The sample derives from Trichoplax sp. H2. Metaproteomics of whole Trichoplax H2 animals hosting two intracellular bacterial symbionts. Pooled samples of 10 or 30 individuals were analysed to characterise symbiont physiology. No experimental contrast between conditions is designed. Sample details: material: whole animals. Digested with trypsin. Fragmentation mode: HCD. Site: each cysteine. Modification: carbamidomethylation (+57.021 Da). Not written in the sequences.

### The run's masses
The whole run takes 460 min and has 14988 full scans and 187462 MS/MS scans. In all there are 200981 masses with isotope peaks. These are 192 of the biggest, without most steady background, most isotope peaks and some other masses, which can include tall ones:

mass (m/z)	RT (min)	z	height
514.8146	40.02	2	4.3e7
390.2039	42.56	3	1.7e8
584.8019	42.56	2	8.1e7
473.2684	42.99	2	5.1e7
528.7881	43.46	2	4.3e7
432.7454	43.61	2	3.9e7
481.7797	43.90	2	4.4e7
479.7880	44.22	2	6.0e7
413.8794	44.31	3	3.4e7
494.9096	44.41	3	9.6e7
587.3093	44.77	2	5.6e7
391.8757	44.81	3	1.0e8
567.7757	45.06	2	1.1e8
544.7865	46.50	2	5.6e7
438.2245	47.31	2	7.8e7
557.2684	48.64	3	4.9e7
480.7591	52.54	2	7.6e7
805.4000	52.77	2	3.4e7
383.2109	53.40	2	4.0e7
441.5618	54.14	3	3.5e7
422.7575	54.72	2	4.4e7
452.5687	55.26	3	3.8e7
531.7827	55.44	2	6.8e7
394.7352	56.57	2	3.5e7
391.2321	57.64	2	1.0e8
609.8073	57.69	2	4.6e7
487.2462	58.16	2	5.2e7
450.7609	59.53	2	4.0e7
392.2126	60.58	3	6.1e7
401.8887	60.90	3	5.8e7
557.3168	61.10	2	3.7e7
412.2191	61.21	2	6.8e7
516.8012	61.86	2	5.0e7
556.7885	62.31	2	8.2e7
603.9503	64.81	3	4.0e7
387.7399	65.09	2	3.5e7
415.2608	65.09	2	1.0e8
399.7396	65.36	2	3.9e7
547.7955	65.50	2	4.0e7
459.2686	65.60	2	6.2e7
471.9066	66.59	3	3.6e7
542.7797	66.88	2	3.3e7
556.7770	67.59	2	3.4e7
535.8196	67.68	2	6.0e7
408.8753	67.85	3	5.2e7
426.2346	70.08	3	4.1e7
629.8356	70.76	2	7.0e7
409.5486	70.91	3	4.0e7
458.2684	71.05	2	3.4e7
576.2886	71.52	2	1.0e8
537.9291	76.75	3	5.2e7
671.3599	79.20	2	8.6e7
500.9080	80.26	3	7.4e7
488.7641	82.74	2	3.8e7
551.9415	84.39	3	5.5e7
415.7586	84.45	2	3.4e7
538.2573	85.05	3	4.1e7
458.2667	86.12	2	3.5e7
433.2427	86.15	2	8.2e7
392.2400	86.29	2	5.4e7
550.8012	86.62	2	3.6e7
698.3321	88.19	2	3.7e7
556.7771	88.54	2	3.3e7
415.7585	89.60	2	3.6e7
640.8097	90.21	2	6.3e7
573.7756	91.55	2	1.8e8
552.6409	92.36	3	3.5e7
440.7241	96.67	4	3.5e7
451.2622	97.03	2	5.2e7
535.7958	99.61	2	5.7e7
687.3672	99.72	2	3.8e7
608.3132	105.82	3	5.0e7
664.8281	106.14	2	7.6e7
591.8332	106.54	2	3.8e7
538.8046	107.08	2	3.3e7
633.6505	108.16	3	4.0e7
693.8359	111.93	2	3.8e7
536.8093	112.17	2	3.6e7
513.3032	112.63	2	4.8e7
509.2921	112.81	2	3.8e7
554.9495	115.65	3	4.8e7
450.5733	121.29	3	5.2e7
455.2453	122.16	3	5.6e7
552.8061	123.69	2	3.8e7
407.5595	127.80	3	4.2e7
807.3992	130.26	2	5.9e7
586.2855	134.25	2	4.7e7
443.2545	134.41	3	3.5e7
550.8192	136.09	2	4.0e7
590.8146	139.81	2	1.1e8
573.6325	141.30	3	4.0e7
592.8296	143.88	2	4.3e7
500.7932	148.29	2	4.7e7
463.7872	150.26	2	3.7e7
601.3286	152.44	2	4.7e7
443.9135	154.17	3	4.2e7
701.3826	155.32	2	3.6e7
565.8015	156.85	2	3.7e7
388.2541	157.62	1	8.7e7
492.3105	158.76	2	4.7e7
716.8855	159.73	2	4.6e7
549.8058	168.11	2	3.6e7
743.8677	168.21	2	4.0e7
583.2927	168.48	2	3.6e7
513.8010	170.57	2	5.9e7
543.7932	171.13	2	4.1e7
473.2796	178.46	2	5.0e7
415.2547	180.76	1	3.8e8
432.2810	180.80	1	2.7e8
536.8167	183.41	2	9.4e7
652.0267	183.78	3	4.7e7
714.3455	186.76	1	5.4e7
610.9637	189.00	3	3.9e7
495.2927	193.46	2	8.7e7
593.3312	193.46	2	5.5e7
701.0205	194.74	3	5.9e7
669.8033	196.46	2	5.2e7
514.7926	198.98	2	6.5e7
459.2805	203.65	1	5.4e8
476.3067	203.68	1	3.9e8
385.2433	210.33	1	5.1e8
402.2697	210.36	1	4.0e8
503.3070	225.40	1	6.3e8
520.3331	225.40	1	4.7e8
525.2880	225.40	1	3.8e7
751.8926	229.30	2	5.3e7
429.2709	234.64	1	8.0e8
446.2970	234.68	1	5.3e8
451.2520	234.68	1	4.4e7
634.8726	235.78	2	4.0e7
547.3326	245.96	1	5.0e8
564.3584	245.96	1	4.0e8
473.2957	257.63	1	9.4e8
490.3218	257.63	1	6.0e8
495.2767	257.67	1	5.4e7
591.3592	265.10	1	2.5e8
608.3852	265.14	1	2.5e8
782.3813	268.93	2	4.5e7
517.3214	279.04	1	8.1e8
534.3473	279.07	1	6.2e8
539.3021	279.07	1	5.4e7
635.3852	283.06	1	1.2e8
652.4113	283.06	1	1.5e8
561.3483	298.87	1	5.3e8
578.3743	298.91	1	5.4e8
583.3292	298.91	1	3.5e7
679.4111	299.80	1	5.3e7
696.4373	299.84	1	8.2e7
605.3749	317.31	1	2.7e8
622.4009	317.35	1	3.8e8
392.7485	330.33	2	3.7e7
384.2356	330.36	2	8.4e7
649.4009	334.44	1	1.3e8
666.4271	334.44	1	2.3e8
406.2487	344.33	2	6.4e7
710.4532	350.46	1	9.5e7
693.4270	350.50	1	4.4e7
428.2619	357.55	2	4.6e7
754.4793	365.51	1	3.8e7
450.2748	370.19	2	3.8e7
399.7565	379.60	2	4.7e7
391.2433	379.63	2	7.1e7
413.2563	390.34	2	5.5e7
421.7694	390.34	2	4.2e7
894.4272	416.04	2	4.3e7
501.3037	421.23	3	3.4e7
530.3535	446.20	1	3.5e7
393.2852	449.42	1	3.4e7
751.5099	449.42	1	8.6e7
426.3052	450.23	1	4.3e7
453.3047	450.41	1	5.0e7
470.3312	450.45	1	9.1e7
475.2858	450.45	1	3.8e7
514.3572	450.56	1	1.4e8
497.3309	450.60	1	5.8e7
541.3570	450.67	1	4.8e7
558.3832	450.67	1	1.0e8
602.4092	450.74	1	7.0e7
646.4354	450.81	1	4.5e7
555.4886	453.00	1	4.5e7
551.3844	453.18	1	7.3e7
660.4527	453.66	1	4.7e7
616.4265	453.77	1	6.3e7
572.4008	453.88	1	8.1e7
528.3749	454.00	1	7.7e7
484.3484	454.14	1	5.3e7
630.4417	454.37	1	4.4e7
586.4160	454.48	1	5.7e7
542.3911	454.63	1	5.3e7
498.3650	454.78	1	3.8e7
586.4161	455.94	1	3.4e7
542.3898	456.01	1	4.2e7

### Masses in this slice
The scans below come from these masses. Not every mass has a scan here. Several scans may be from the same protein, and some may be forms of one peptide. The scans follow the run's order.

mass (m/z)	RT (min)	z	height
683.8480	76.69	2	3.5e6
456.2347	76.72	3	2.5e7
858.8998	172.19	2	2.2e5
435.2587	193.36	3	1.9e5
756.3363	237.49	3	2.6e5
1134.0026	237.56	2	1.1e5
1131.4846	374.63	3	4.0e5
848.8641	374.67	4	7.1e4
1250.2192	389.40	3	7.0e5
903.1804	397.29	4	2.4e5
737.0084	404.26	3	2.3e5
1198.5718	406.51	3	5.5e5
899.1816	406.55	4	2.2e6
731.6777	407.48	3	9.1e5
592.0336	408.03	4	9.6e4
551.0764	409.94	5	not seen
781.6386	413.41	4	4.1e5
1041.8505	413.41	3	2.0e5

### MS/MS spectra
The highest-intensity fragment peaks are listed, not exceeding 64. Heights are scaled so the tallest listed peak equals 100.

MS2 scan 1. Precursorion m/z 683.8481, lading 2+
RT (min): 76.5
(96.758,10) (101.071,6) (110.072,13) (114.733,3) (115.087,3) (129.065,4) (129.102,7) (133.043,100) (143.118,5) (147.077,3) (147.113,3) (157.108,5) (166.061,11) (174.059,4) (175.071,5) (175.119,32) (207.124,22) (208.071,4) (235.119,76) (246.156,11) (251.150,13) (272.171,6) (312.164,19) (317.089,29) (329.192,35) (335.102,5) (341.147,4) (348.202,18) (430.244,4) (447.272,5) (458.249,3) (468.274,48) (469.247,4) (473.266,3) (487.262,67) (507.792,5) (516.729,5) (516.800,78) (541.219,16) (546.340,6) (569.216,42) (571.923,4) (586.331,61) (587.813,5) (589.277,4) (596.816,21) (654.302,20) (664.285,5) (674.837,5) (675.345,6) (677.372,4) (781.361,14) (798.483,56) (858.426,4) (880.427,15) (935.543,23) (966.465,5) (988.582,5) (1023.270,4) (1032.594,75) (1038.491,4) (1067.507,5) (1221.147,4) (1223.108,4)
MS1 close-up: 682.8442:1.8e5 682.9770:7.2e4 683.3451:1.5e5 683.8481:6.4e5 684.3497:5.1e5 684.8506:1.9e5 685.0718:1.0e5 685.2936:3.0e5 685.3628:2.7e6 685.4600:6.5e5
Top hit: SSCPHIVVGTPGR [99%]
Marked peaks: 175.119 -> y1, 329.192 -> y3, 430.244 -> y4, 487.262 -> y5, 586.331 -> y6, 798.483 -> y8, 935.543 -> y9, 468.274 -> y9++, 1032.594 -> y10, 516.800 -> y10++, 596.816 -> y11++, 175.071 -> b2, 335.102 -> b3, 569.216 -> b5, 781.361 -> b7, 880.427 -> b8, 157.108 -> y1-H2O, 312.164 -> y3-NH3, 469.247 -> y5-H2O, 507.792 -> y10-H2O++, 587.813 -> y11-H2O++, 317.089 -> b3-H2O, 664.285 -> b6-H2O, 147.077 -> a2, 541.219 -> a5, 674.837 -> precursor-H2O++, 207.124 -> int. PH-CO, 235.119 -> int. PH, 251.150 -> int. HI, 348.202 -> int. PHI, 447.272 -> int. PHIV, 546.340 -> int. PHIVV, 110.072 -> imm(H), 133.043 -> imm(C(cam)), 675.345 -> precursor-H2O++ isotope

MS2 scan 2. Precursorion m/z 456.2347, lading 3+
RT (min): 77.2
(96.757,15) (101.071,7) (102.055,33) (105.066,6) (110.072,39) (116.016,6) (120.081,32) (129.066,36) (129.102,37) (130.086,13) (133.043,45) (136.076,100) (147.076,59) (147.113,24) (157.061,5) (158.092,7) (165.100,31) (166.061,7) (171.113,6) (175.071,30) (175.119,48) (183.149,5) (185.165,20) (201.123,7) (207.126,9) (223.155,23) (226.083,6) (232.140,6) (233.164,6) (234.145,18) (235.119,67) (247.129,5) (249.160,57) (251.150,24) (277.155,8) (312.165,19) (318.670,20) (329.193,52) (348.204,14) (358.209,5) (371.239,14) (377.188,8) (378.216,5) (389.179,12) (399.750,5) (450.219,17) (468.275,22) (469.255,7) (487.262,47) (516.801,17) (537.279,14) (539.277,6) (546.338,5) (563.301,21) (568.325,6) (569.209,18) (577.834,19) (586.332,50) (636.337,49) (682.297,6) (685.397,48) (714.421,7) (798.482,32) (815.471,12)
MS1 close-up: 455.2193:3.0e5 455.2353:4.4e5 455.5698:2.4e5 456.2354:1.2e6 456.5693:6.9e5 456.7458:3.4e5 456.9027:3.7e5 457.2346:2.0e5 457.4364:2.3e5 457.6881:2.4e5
The same neutral mass as scan 1, in a different charge state. Recurring here: that scan's b5, y1, y3, y5, y6, y8, y9++ and y10++.
Top hit: SSCPHIVVGTPGR [99%]
Marked peaks: 175.119 -> y1, 232.140 -> y2, 329.193 -> y3, 165.100 -> y3++, 487.262 -> y5, 586.332 -> y6, 685.397 -> y7, 798.482 -> y8, 468.275 -> y9++, 516.801 -> y10++, 175.071 -> b2, 569.209 -> b5, 682.297 -> b6, 158.092 -> y1-NH3, 312.165 -> y3-NH3, 469.255 -> y5-H2O, 568.325 -> y6-H2O, 157.061 -> b2-H2O, 147.076 -> a2, 348.204 -> int. PHI, 546.338 -> int. PHIVV, 110.072 -> imm(H), 133.043 -> imm(C(cam))

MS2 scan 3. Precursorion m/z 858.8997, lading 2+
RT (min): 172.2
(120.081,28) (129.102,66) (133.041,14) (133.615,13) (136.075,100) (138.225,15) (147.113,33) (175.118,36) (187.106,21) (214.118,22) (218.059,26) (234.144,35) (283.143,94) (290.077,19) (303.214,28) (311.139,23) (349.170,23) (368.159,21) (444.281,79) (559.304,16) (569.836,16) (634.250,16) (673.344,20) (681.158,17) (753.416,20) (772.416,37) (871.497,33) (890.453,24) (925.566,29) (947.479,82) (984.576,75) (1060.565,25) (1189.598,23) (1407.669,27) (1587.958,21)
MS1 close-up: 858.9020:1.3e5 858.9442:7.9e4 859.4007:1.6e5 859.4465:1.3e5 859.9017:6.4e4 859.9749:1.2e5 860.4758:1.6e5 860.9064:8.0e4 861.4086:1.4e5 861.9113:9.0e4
Top hit: YFGCELGAQTQLDSK [99%]
Marked peaks: 147.113 -> y1, 234.144 -> y2, 349.170 -> y3, 890.453 -> y8, 947.479 -> y9, 1060.565 -> y10, 1189.598 -> y11, 311.139 -> b2, 368.159 -> b3, 129.102 -> y1-H2O, 673.344 -> y6-H2O, 283.143 -> a2, 218.059 -> int. GC, 120.081 -> imm(F), 133.041 -> imm(C(cam)), 136.075 -> imm(Y)

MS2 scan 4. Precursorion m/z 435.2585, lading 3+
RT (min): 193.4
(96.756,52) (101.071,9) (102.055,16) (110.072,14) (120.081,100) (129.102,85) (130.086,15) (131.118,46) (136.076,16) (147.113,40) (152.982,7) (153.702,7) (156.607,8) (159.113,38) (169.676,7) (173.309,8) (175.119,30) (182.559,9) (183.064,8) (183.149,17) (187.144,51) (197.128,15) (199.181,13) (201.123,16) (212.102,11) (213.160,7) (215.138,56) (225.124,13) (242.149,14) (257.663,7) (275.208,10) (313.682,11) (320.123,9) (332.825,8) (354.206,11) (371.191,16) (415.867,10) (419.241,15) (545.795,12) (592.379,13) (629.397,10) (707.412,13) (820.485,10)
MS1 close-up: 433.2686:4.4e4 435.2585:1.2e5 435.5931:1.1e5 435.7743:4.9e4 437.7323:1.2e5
Top hit: LQEILDGFIKK [99%]
Marked peaks: 147.113 -> y1, 275.208 -> y2, 592.379 -> y5, 707.412 -> y6, 354.206 -> y6++, 820.485 -> y7, 242.149 -> b2, 371.191 -> b3, 129.102 -> y1-H2O, 130.086 -> y1-NH3, 225.124 -> b2-NH3, 320.123 -> int. DGF, 101.071 -> imm(Q), 102.055 -> imm(E), 120.081 -> imm(F)

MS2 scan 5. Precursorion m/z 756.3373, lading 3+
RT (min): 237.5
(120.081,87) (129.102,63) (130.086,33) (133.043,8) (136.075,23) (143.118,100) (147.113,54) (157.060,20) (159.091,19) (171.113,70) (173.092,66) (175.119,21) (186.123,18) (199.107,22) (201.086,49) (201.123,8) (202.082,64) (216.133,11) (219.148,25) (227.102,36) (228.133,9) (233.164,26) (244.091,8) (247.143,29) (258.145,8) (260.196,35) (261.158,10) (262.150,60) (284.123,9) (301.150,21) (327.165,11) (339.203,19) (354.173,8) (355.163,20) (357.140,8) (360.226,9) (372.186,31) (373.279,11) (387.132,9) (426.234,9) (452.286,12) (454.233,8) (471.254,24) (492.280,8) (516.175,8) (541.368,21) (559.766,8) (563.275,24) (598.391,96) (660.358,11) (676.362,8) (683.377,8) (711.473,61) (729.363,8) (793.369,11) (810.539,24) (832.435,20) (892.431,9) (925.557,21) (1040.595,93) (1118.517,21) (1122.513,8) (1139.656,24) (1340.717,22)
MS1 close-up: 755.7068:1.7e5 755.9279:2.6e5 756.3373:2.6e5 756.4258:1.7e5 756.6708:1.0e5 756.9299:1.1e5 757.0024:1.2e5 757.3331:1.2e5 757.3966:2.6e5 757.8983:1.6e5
Top hit: FVLCPECENPETDLSVDSR [90%]
Marked peaks: 175.119 -> y1, 262.150 -> y2, 563.275 -> y5, 676.362 -> y6, 892.431 -> y8, 1118.517 -> y10, 559.766 -> y10++, 247.143 -> b2, 360.226 -> b3, 219.148 -> a2, 120.081 -> imm(F), 133.043 -> imm(C(cam))

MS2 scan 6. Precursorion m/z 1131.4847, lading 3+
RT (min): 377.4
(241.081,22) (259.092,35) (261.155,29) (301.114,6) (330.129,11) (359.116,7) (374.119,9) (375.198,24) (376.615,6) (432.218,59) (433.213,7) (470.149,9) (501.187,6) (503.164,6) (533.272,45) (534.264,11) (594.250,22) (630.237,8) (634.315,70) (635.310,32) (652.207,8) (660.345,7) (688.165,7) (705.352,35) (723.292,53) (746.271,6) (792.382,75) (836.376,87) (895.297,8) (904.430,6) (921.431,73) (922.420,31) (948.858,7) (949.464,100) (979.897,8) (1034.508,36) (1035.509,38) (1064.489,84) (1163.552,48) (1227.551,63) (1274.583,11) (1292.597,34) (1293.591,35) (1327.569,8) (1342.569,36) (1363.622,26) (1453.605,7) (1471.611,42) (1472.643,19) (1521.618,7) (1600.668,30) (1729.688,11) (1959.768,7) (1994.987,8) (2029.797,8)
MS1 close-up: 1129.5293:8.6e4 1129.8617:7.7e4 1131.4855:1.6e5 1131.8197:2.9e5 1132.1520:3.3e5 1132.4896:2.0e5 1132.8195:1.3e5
Top hit: (ac)-AEVDHELLDYDEEENDAAEELESATTGNNK [99%]
Marked peaks: 261.155 -> y2, 375.198 -> y3, 432.218 -> y4, 533.272 -> y5, 634.315 -> y6, 705.352 -> y7, 792.382 -> y8, 921.431 -> y9, 1034.508 -> y10, 1163.552 -> y11, 1292.597 -> y12, 1363.622 -> y13, 594.250 -> b5, 723.292 -> b6, 836.376 -> b7, 949.464 -> b8, 1064.489 -> b9, 1227.551 -> b10, 1342.569 -> b11, 1471.611 -> b12, 1600.668 -> b13, 1729.688 -> b14, 979.897 -> b16++, 2029.797 -> b17, 1274.583 -> y12-H2O, 1453.605 -> b12-H2O, 241.081 -> int. EE-H2O, 259.092 -> int. EE, 301.114 -> int. NDA, 330.129 -> int. AEE, 374.119 -> int. DEE, 503.164 -> int. DEEE, 1035.509 -> y10 isotope, 1293.591 -> y12 isotope

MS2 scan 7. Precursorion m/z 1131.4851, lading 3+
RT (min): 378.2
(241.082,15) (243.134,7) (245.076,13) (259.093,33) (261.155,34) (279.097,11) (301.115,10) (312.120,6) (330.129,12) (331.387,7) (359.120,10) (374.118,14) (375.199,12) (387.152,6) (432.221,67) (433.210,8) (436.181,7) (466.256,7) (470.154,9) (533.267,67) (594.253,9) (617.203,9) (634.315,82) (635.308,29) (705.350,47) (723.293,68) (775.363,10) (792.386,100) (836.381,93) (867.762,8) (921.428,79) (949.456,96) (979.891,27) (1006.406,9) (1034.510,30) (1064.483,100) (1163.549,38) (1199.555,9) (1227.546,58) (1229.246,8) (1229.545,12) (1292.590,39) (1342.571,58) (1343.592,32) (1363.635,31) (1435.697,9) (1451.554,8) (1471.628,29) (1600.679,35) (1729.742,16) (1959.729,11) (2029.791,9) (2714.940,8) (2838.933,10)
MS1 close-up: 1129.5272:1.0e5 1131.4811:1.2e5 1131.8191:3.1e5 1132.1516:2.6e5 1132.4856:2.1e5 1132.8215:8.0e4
The same precursor as scan 6. Recurring here: that scan's y6, y7, y8, y9, y10, y11, y12 and y13.
Top hit: (ac)-AEVDHELLDYDEEENDAAEELESATTGNNK [99%]
Marked peaks: 261.155 -> y2, 375.199 -> y3, 432.221 -> y4, 533.267 -> y5, 634.315 -> y6, 705.350 -> y7, 792.386 -> y8, 921.428 -> y9, 1034.510 -> y10, 1163.549 -> y11, 1292.590 -> y12, 1363.635 -> y13, 775.363 -> y15++, 594.253 -> b5, 723.293 -> b6, 836.381 -> b7, 949.456 -> b8, 1064.483 -> b9, 1227.546 -> b10, 1342.571 -> b11, 1471.628 -> b12, 1600.679 -> b13, 979.891 -> b16++, 2029.791 -> b17, 1006.406 -> b17-H2O++, 1199.555 -> a10, 241.082 -> int. EE-H2O, 243.134 -> int. EL, 245.076 -> int. DE, 259.093 -> int. EE, 279.097 -> int. DY, 301.115 -> int. NDA, 312.120 -> int. AEE-H2O, 330.129 -> int. AEE, 359.120 -> int. END, 374.118 -> int. DEE, 387.152 -> int. DAAE

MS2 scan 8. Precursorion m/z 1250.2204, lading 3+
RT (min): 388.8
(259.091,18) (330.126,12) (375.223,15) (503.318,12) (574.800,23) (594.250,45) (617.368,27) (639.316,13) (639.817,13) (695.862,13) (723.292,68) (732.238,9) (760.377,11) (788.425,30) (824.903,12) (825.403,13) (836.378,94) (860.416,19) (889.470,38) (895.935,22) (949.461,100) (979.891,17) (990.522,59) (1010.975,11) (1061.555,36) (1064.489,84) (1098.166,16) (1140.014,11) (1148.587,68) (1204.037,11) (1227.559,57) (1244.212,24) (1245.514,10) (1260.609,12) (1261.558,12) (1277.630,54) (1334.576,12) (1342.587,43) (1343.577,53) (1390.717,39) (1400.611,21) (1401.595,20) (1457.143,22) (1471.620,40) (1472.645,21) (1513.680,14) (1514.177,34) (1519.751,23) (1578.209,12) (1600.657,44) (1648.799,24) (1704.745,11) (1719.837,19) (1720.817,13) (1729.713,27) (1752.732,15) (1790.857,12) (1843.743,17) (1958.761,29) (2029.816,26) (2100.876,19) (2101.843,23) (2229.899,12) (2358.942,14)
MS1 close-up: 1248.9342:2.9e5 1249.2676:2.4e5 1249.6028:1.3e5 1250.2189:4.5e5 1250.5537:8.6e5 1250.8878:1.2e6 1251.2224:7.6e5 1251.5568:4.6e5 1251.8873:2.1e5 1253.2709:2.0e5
Compared with scan 7, this peptide measures about 356.21 Da heavier. The peaks in common include scan 7's b8, b9, b10, b11, b12, b13, b16++ and b17. Moved by the same mass: that scan's y2 to 617.368 (y5 here), y4 to 788.425 (y7 here), y5 to 889.470 (y8 here), y6 to 990.522 (y9 here), y7 to 1061.555 (y10 here).
Top hit: (ac)-AEVDHELLDYDEEENDAAEELESATTGNNKEVK [99%]
Marked peaks: 375.223 -> y3, 503.318 -> y4, 617.368 -> y5, 788.425 -> y7, 889.470 -> y8, 990.522 -> y9, 1061.555 -> y10, 1148.587 -> y11, 574.800 -> y11++, 1277.630 -> y12, 639.316 -> y12++, 1390.717 -> y13, 695.862 -> y13++, 1519.751 -> y14, 760.377 -> y14++, 1648.799 -> y15, 824.903 -> y15++, 1719.837 -> y16, 860.416 -> y16++, 1790.857 -> y17, 895.935 -> y17++, 1204.037 -> y22++, 1261.558 -> y23++, 1400.611 -> y25++, 1457.143 -> y26++, 1513.680 -> y27++, 1578.209 -> y28++, 594.250 -> b5, 723.292 -> b6, 836.378 -> b7, 949.461 -> b8, 1064.489 -> b9, 1227.559 -> b10, 1342.587 -> b11, 1471.620 -> b12, 1600.657 -> b13, 1729.713 -> b14, 1843.743 -> b15, 1958.761 -> b16, 979.891 -> b16++, 2029.816 -> b17, 2100.876 -> b18, 2229.899 -> b19, 2358.942 -> b20, 1260.609 -> y12-NH3, 1334.576 -> y24-NH3++, 1244.212 -> precursor-H2O+++, 259.091 -> int. EE, 330.126 -> int. AEE, 639.817 -> y12++ isotope, 825.403 -> y15++ isotope, 1514.177 -> y27++ isotope

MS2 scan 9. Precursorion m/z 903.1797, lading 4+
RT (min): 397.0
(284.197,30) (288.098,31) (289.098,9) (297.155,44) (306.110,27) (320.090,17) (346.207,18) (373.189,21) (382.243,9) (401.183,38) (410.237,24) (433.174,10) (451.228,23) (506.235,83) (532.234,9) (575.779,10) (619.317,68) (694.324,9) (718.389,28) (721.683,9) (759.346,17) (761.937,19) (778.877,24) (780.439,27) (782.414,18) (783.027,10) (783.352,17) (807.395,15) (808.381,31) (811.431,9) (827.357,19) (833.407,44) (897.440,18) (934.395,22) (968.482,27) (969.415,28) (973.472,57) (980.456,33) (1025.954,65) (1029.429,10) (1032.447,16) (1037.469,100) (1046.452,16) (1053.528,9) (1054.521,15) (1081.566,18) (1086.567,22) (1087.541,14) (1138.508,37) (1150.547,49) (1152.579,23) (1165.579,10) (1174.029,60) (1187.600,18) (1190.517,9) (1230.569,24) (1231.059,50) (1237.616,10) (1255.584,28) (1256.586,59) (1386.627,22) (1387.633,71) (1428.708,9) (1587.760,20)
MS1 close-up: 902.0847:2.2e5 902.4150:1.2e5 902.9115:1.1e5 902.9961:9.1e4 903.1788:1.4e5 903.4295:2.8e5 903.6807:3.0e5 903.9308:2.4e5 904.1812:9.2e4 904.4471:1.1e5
Top hit: AIVDCGFEHPSAVQHECIPQAILGM(ox)DVICQAK [90%]
Marked peaks: 346.207 -> y3, 506.235 -> y4, 619.317 -> y5, 718.389 -> y6, 833.407 -> y7, 980.456 -> y8, 1037.469 -> y9, 1150.547 -> y10, 575.779 -> y10++, 284.197 -> b3, 1029.429 -> b9, 969.415 -> b17++, 1025.954 -> b18++, 1138.508 -> b20++, 759.346 -> b20+++, 1174.029 -> b21++, 783.027 -> b21+++, 1230.569 -> b22++, 973.472 -> y9-CH4SO, 297.155 -> int. PQA, 320.090 -> int. GM(ox)D, 373.189 -> int. VIC, 410.237 -> int. IPQA, 433.174 -> int. LGM(ox)D

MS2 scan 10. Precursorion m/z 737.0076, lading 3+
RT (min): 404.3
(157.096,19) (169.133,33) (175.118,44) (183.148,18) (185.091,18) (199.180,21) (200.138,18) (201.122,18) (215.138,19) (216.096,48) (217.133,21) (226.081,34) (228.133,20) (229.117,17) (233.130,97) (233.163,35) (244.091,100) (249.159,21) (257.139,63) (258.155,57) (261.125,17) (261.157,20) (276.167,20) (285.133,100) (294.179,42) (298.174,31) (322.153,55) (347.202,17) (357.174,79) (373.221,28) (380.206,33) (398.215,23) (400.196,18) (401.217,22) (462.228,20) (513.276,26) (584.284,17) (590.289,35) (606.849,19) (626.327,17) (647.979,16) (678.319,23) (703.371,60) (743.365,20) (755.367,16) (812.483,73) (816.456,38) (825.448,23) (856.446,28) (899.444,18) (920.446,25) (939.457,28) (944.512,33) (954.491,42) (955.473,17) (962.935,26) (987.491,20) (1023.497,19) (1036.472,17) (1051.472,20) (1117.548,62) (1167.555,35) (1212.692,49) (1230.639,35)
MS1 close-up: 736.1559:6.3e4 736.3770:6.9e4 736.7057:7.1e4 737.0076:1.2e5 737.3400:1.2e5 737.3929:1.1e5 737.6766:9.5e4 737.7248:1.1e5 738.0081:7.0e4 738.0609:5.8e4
Top hit: HFILDECDKMLEQLDM(ox)R [99%]
Marked peaks: 175.118 -> y1, 322.153 -> y2, 678.319 -> y5, 920.446 -> y7, 590.289 -> y9++, 962.935 -> y15++, 1036.472 -> y16++, 285.133 -> b2, 398.215 -> b3, 626.327 -> b5, 755.367 -> b6, 258.155 -> y2-CH4SO, 743.365 -> y6-CH4SO, 856.446 -> y7-CH4SO, 987.491 -> y8-CH4SO, 380.206 -> b3-H2O, 257.139 -> a2, 357.174 -> int. QLD

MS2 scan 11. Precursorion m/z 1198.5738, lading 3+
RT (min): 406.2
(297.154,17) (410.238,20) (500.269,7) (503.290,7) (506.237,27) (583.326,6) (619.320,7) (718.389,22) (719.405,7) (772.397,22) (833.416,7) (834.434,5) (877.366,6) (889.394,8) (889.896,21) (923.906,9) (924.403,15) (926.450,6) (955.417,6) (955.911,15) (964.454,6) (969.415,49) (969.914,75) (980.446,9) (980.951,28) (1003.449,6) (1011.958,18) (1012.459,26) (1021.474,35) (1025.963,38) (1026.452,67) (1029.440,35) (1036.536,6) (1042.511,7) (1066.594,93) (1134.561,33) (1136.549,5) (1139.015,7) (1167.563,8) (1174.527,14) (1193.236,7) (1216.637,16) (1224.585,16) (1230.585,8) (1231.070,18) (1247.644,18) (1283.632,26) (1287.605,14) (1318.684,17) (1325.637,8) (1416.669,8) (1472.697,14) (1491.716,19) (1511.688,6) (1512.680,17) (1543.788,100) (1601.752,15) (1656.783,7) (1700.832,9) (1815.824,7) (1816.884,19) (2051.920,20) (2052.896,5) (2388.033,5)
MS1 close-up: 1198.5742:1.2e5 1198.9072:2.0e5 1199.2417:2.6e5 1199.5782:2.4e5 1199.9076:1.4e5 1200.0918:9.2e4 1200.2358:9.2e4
Relative to scan 9, this peptide measures about 15.99 Da lighter. The peaks in common include scan 9's b9, b17++, b18++, y4, y5, y6 and y7. Moved by the same mass: scan 9's y8 to 964.454, y9 to 1021.474, y10 to 1134.561.
Top hit: AIVDCGFEHPSAVQHECIPQAILGMDVICQAK [90%]
Marked peaks: 506.237 -> y4, 619.320 -> y5, 718.389 -> y6, 833.416 -> y7, 964.454 -> y8, 1021.474 -> y9, 1134.561 -> y10, 1247.644 -> y11, 1318.684 -> y12, 1543.788 -> y14, 772.397 -> y14++, 1029.440 -> b9, 1511.688 -> b14, 889.394 -> b16++, 969.415 -> b17++, 1025.963 -> b18++, 297.154 -> int. PQA, 410.238 -> int. IPQA, 969.914 -> b17++ isotope

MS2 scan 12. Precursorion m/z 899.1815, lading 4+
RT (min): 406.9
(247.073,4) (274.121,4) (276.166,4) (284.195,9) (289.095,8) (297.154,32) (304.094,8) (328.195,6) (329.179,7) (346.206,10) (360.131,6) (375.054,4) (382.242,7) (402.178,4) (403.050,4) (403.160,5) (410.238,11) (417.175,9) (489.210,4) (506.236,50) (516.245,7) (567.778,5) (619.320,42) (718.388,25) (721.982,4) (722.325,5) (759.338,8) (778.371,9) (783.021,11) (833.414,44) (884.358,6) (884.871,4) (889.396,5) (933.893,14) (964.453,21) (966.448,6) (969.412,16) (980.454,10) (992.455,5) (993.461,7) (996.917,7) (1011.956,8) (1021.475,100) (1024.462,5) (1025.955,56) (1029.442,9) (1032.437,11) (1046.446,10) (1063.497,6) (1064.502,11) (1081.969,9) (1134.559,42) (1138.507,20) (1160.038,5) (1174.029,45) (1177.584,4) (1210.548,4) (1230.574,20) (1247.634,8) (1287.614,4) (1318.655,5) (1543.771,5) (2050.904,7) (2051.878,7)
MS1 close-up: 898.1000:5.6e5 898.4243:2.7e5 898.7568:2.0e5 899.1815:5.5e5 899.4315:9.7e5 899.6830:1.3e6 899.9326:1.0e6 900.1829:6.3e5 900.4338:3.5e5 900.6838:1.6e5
Same neutral mass as scan 11, at another charge. Shared peaks include scan 11's y4, y5, y6, y7, y8, y9, y10 and y11.
Top hit: AIVDCGFEHPSAVQHECIPQAILGMDVICQAK [90%]
Marked peaks: 346.206 -> y3, 506.236 -> y4, 619.320 -> y5, 718.388 -> y6, 833.414 -> y7, 964.453 -> y8, 1021.475 -> y9, 1134.559 -> y10, 567.778 -> y10++, 1247.634 -> y11, 284.195 -> b3, 1029.442 -> b9, 889.396 -> b16++, 969.412 -> b17++, 2050.904 -> b18, 1025.955 -> b18++, 1138.507 -> b20++, 759.338 -> b20+++, 1174.029 -> b21++, 783.021 -> b21+++, 1230.574 -> b22++, 992.455 -> b27+++, 328.195 -> y3-H2O, 329.179 -> y3-NH3, 489.210 -> y4-NH3, 247.073 -> int. MD, 274.121 -> int. CI, 289.095 -> int. CQ, 297.154 -> int. PQA, 304.094 -> int. GMD, 360.131 -> int. CQA, 402.178 -> int. ICQ, 403.160 -> int. ECI, 410.238 -> int. IPQA, 417.175 -> int. LGMD

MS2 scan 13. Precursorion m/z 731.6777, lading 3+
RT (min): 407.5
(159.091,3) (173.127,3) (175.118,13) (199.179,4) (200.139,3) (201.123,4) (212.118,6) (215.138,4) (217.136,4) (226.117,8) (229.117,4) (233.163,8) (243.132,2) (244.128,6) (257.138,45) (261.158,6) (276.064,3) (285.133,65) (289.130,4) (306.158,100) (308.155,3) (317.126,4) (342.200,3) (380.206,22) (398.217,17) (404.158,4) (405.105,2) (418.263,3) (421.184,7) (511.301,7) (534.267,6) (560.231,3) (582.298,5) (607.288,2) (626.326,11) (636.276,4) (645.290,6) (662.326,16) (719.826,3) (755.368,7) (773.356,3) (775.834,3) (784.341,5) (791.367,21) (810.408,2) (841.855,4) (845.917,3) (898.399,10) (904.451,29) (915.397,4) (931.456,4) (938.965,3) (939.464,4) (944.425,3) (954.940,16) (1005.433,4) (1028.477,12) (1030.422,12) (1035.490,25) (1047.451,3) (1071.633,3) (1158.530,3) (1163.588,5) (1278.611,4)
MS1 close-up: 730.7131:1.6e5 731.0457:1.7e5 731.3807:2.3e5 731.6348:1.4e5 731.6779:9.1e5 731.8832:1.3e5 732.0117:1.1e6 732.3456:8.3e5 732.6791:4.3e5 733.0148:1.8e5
Against scan 10, this peptide measures about 15.99 Da lighter. Shared peaks include that scan's b2, b3, b5, b6 and y1. Moved by the same mass, divided by the ion's charge: that scan's y2 to 306.158, y5 to 662.326, y7 to 904.451, y9++ to 582.298, y15++ to 954.940.
Top hit: HFILDECDKMLEQLDMR [99%]
Marked peaks: 175.118 -> y1, 306.158 -> y2, 421.184 -> y3, 534.267 -> y4, 662.326 -> y5, 791.367 -> y6, 904.451 -> y7, 1035.490 -> y8, 1163.588 -> y9, 582.298 -> y9++, 1278.611 -> y10, 719.826 -> y11++, 784.341 -> y12++, 841.855 -> y13++, 898.399 -> y14++, 954.940 -> y15++, 1028.477 -> y16++, 285.133 -> b2, 398.217 -> b3, 511.301 -> b4, 626.326 -> b5, 755.368 -> b6, 915.397 -> b7, 1030.422 -> b8, 944.425 -> b15++, 289.130 -> y2-NH3, 404.158 -> y3-NH3, 773.356 -> y6-H2O, 775.834 -> y12-NH3++, 380.206 -> b3-H2O, 636.276 -> b10-H2O++, 257.138 -> a2, 201.123 -> int. LD-CO, 215.138 -> int. LE-CO, 229.117 -> int. LD, 233.163 -> int. FI-CO, 243.132 -> int. LE, 244.128 -> int. DK, 261.158 -> int. FI, 276.064 -> int. CD, 342.200 -> int. ILD, 405.105 -> int. DEC

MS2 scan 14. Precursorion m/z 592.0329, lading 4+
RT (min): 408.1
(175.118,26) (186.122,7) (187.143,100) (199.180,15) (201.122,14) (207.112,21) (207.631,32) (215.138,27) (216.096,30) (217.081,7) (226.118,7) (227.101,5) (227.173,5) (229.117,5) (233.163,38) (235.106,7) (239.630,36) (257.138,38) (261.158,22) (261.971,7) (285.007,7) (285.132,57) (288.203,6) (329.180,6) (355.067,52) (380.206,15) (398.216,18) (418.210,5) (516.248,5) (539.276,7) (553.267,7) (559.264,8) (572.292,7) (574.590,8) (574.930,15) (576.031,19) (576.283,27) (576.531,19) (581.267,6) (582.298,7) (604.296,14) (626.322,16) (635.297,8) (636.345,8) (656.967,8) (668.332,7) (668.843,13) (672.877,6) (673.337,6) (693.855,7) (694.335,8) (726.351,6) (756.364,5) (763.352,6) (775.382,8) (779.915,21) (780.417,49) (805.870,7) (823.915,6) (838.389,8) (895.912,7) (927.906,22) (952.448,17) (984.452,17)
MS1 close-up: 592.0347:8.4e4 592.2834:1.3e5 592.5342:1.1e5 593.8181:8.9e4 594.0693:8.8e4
Top hit: HFILDECDKMLEQLDM(ox)RR [50%]; alternatively HFILDECDKM(ox)LEQLDMRR [40%]
Marked peaks for the leading candidate: 175.118 -> y1, 239.630 -> y3++, 604.296 -> y9++, 805.870 -> y12++, 927.906 -> y14++, 984.452 -> y15++, 285.132 -> b2, 398.216 -> b3, 626.322 -> b5, 207.631 -> y3-CH4SO++, 895.912 -> y14-CH4SO++, 952.448 -> y15-CH4SO++, 380.206 -> b3-H2O, 257.138 -> a2, 576.031 -> precursor-CH4SO++++, 576.283 -> precursor-CH4SO++++ isotope, 576.531 -> precursor-CH4SO++++ 2nd isotope

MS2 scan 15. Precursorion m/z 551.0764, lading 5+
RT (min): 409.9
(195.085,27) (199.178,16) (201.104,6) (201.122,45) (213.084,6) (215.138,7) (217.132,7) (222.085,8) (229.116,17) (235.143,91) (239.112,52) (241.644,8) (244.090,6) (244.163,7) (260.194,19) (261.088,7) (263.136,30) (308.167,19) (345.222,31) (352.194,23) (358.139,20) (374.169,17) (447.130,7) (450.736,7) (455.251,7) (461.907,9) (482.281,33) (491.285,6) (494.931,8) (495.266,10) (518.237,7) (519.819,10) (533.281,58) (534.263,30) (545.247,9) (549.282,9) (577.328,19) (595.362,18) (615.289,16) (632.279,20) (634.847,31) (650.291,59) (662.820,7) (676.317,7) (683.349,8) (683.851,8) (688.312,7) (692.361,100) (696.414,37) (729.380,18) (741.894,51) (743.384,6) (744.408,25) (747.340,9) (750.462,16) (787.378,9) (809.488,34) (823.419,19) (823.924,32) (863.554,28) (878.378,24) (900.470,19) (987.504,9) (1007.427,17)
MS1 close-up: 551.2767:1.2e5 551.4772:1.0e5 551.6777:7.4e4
Top hit: KFMQDPMEVYVDDDTKLTLHGLR [99%]
Marked peaks: 345.222 -> y3, 482.281 -> y4, 241.644 -> y4++, 595.362 -> y5, 696.414 -> y6, 809.488 -> y7, 519.819 -> y9++, 577.328 -> y10++, 634.847 -> y11++, 692.361 -> y12++, 461.907 -> y12+++, 741.894 -> y13++, 494.931 -> y13+++, 823.419 -> y14++, 549.282 -> y14+++, 650.291 -> b5, 747.340 -> b6, 374.169 -> b6++, 878.378 -> b7, 1007.427 -> b8, 683.349 -> y12-H2O++, 683.851 -> y12-NH3++, 518.237 -> b4-NH3, 632.279 -> b5-H2O, 545.247 -> b9-NH3++, 195.085 -> int. HG, 201.122 -> int. EV-CO, 213.084 -> int. DP, 215.138 -> int. LT, 229.116 -> int. EV, 235.143 -> int. VY-CO, 244.090 -> int. QD, 261.088 -> int. ME, 263.136 -> int. VY, 308.167 -> int. LHG, 352.194 -> int. TLH, 358.139 -> int. PME, 447.130 -> int. DDDT, 495.266 -> y13+++ isotope, 823.924 -> y14++ isotope

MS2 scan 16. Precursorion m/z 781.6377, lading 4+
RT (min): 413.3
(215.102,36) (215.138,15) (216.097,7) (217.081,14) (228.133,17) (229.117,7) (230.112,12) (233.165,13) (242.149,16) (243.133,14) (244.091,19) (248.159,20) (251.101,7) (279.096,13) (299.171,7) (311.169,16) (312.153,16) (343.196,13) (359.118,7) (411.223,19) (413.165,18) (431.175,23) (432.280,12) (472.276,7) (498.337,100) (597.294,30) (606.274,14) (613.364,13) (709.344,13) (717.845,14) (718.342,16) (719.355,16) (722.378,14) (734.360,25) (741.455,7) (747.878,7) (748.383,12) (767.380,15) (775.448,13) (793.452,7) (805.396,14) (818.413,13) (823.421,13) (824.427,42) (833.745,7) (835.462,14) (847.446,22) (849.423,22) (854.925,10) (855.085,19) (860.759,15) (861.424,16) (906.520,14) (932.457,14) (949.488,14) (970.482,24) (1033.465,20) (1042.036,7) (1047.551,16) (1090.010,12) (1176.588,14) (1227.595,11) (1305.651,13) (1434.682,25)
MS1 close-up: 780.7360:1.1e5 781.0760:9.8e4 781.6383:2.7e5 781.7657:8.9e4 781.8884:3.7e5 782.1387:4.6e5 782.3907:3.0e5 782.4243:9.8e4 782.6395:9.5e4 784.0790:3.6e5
Top hit: VTQILHTLYDQDYVEEESLLHWYTK [99%]
Marked peaks: 248.159 -> y2, 411.223 -> y3, 597.294 -> y4, 734.360 -> y5, 847.446 -> y6, 1047.551 -> y8, 1176.588 -> y9, 1305.651 -> y10, 1434.682 -> y11, 717.845 -> y11++, 767.380 -> y12++, 932.457 -> y22+++, 793.452 -> b7, 311.169 -> b3-H2O, 312.153 -> b3-NH3, 775.448 -> b7-H2O, 343.196 -> int. TQI, 359.118 -> int. DQD, 718.342 -> y11++ isotope

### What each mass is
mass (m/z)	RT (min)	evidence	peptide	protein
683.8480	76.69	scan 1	SSCPHIVVGTPGR	RNA helicase (B3RP53)
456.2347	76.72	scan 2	SSCPHIVVGTPGR	RNA helicase (B3RP53)
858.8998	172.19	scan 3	YFGCELGAQTQLDSK	Eukaryotic translation initiation factor 5 (B3RYX9)
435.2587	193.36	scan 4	LQEILDGFIKK	Eukaryotic translation initiation factor 5 (B3RYX9)
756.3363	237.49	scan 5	FVLCPECENPETDLSVDSR	Eukaryotic translation initiation factor 5 (B3RYX9)
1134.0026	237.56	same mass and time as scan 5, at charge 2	FVLCPECENPETDLSVDSR	Eukaryotic translation initiation factor 5 (B3RYX9)
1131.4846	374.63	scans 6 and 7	(ac)-AEVDHELLDYDEEENDAAEELESATTGNNK	RNA helicase (B3RP53)
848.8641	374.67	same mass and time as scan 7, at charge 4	(ac)-AEVDHELLDYDEEENDAAEELESATTGNNK	RNA helicase (B3RP53)
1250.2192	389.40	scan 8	(ac)-AEVDHELLDYDEEENDAAEELESATTGNNKEVK	RNA helicase (B3RP53)
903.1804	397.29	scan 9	AIVDCGFEHPSAVQHECIPQAILGM(ox)DVICQAK	RNA helicase (B3RP53)
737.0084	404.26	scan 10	HFILDECDKMLEQLDM(ox)R	RNA helicase (B3RP53)
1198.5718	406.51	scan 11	AIVDCGFEHPSAVQHECIPQAILGMDVICQAK	RNA helicase (B3RP53)
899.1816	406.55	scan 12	AIVDCGFEHPSAVQHECIPQAILGMDVICQAK	RNA helicase (B3RP53)
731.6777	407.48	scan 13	HFILDECDKMLEQLDMR	RNA helicase (B3RP53)
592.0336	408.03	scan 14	HFILDECDKMLEQLDM(ox)RR (site uncertain)	RNA helicase (B3RP53)
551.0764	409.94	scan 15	KFMQDPMEVYVDDDTKLTLHGLR	RNA helicase (B3RP53)
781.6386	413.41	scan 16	VTQILHTLYDQDYVEEESLLHWYTK	Eukaryotic translation initiation factor 5 (B3RYX9)
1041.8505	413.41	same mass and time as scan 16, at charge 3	VTQILHTLYDQDYVEEESLLHWYTK	Eukaryotic translation initiation factor 5 (B3RYX9)

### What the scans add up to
- Scans 1, 2, 6, 7, 8, 9, 10, 11, 12, 13, 14 and 15: 7 peptides of RNA helicase (TRIADDRAFT_63649, B3RP53, Trichoplax adhaerens). These scans cover residues 2-34, 57-88, 161-173, 190-207 and 239-261 of its 425 residues.
- Scans 3, 4, 5 and 16: 4 peptides of Eukaryotic translation initiation factor 5 (TRIADDRAFT_50382, B3RYX9, Trichoplax adhaerens). These scans cover residues 56-70, 85-114 and 332-356 of its 419 residues.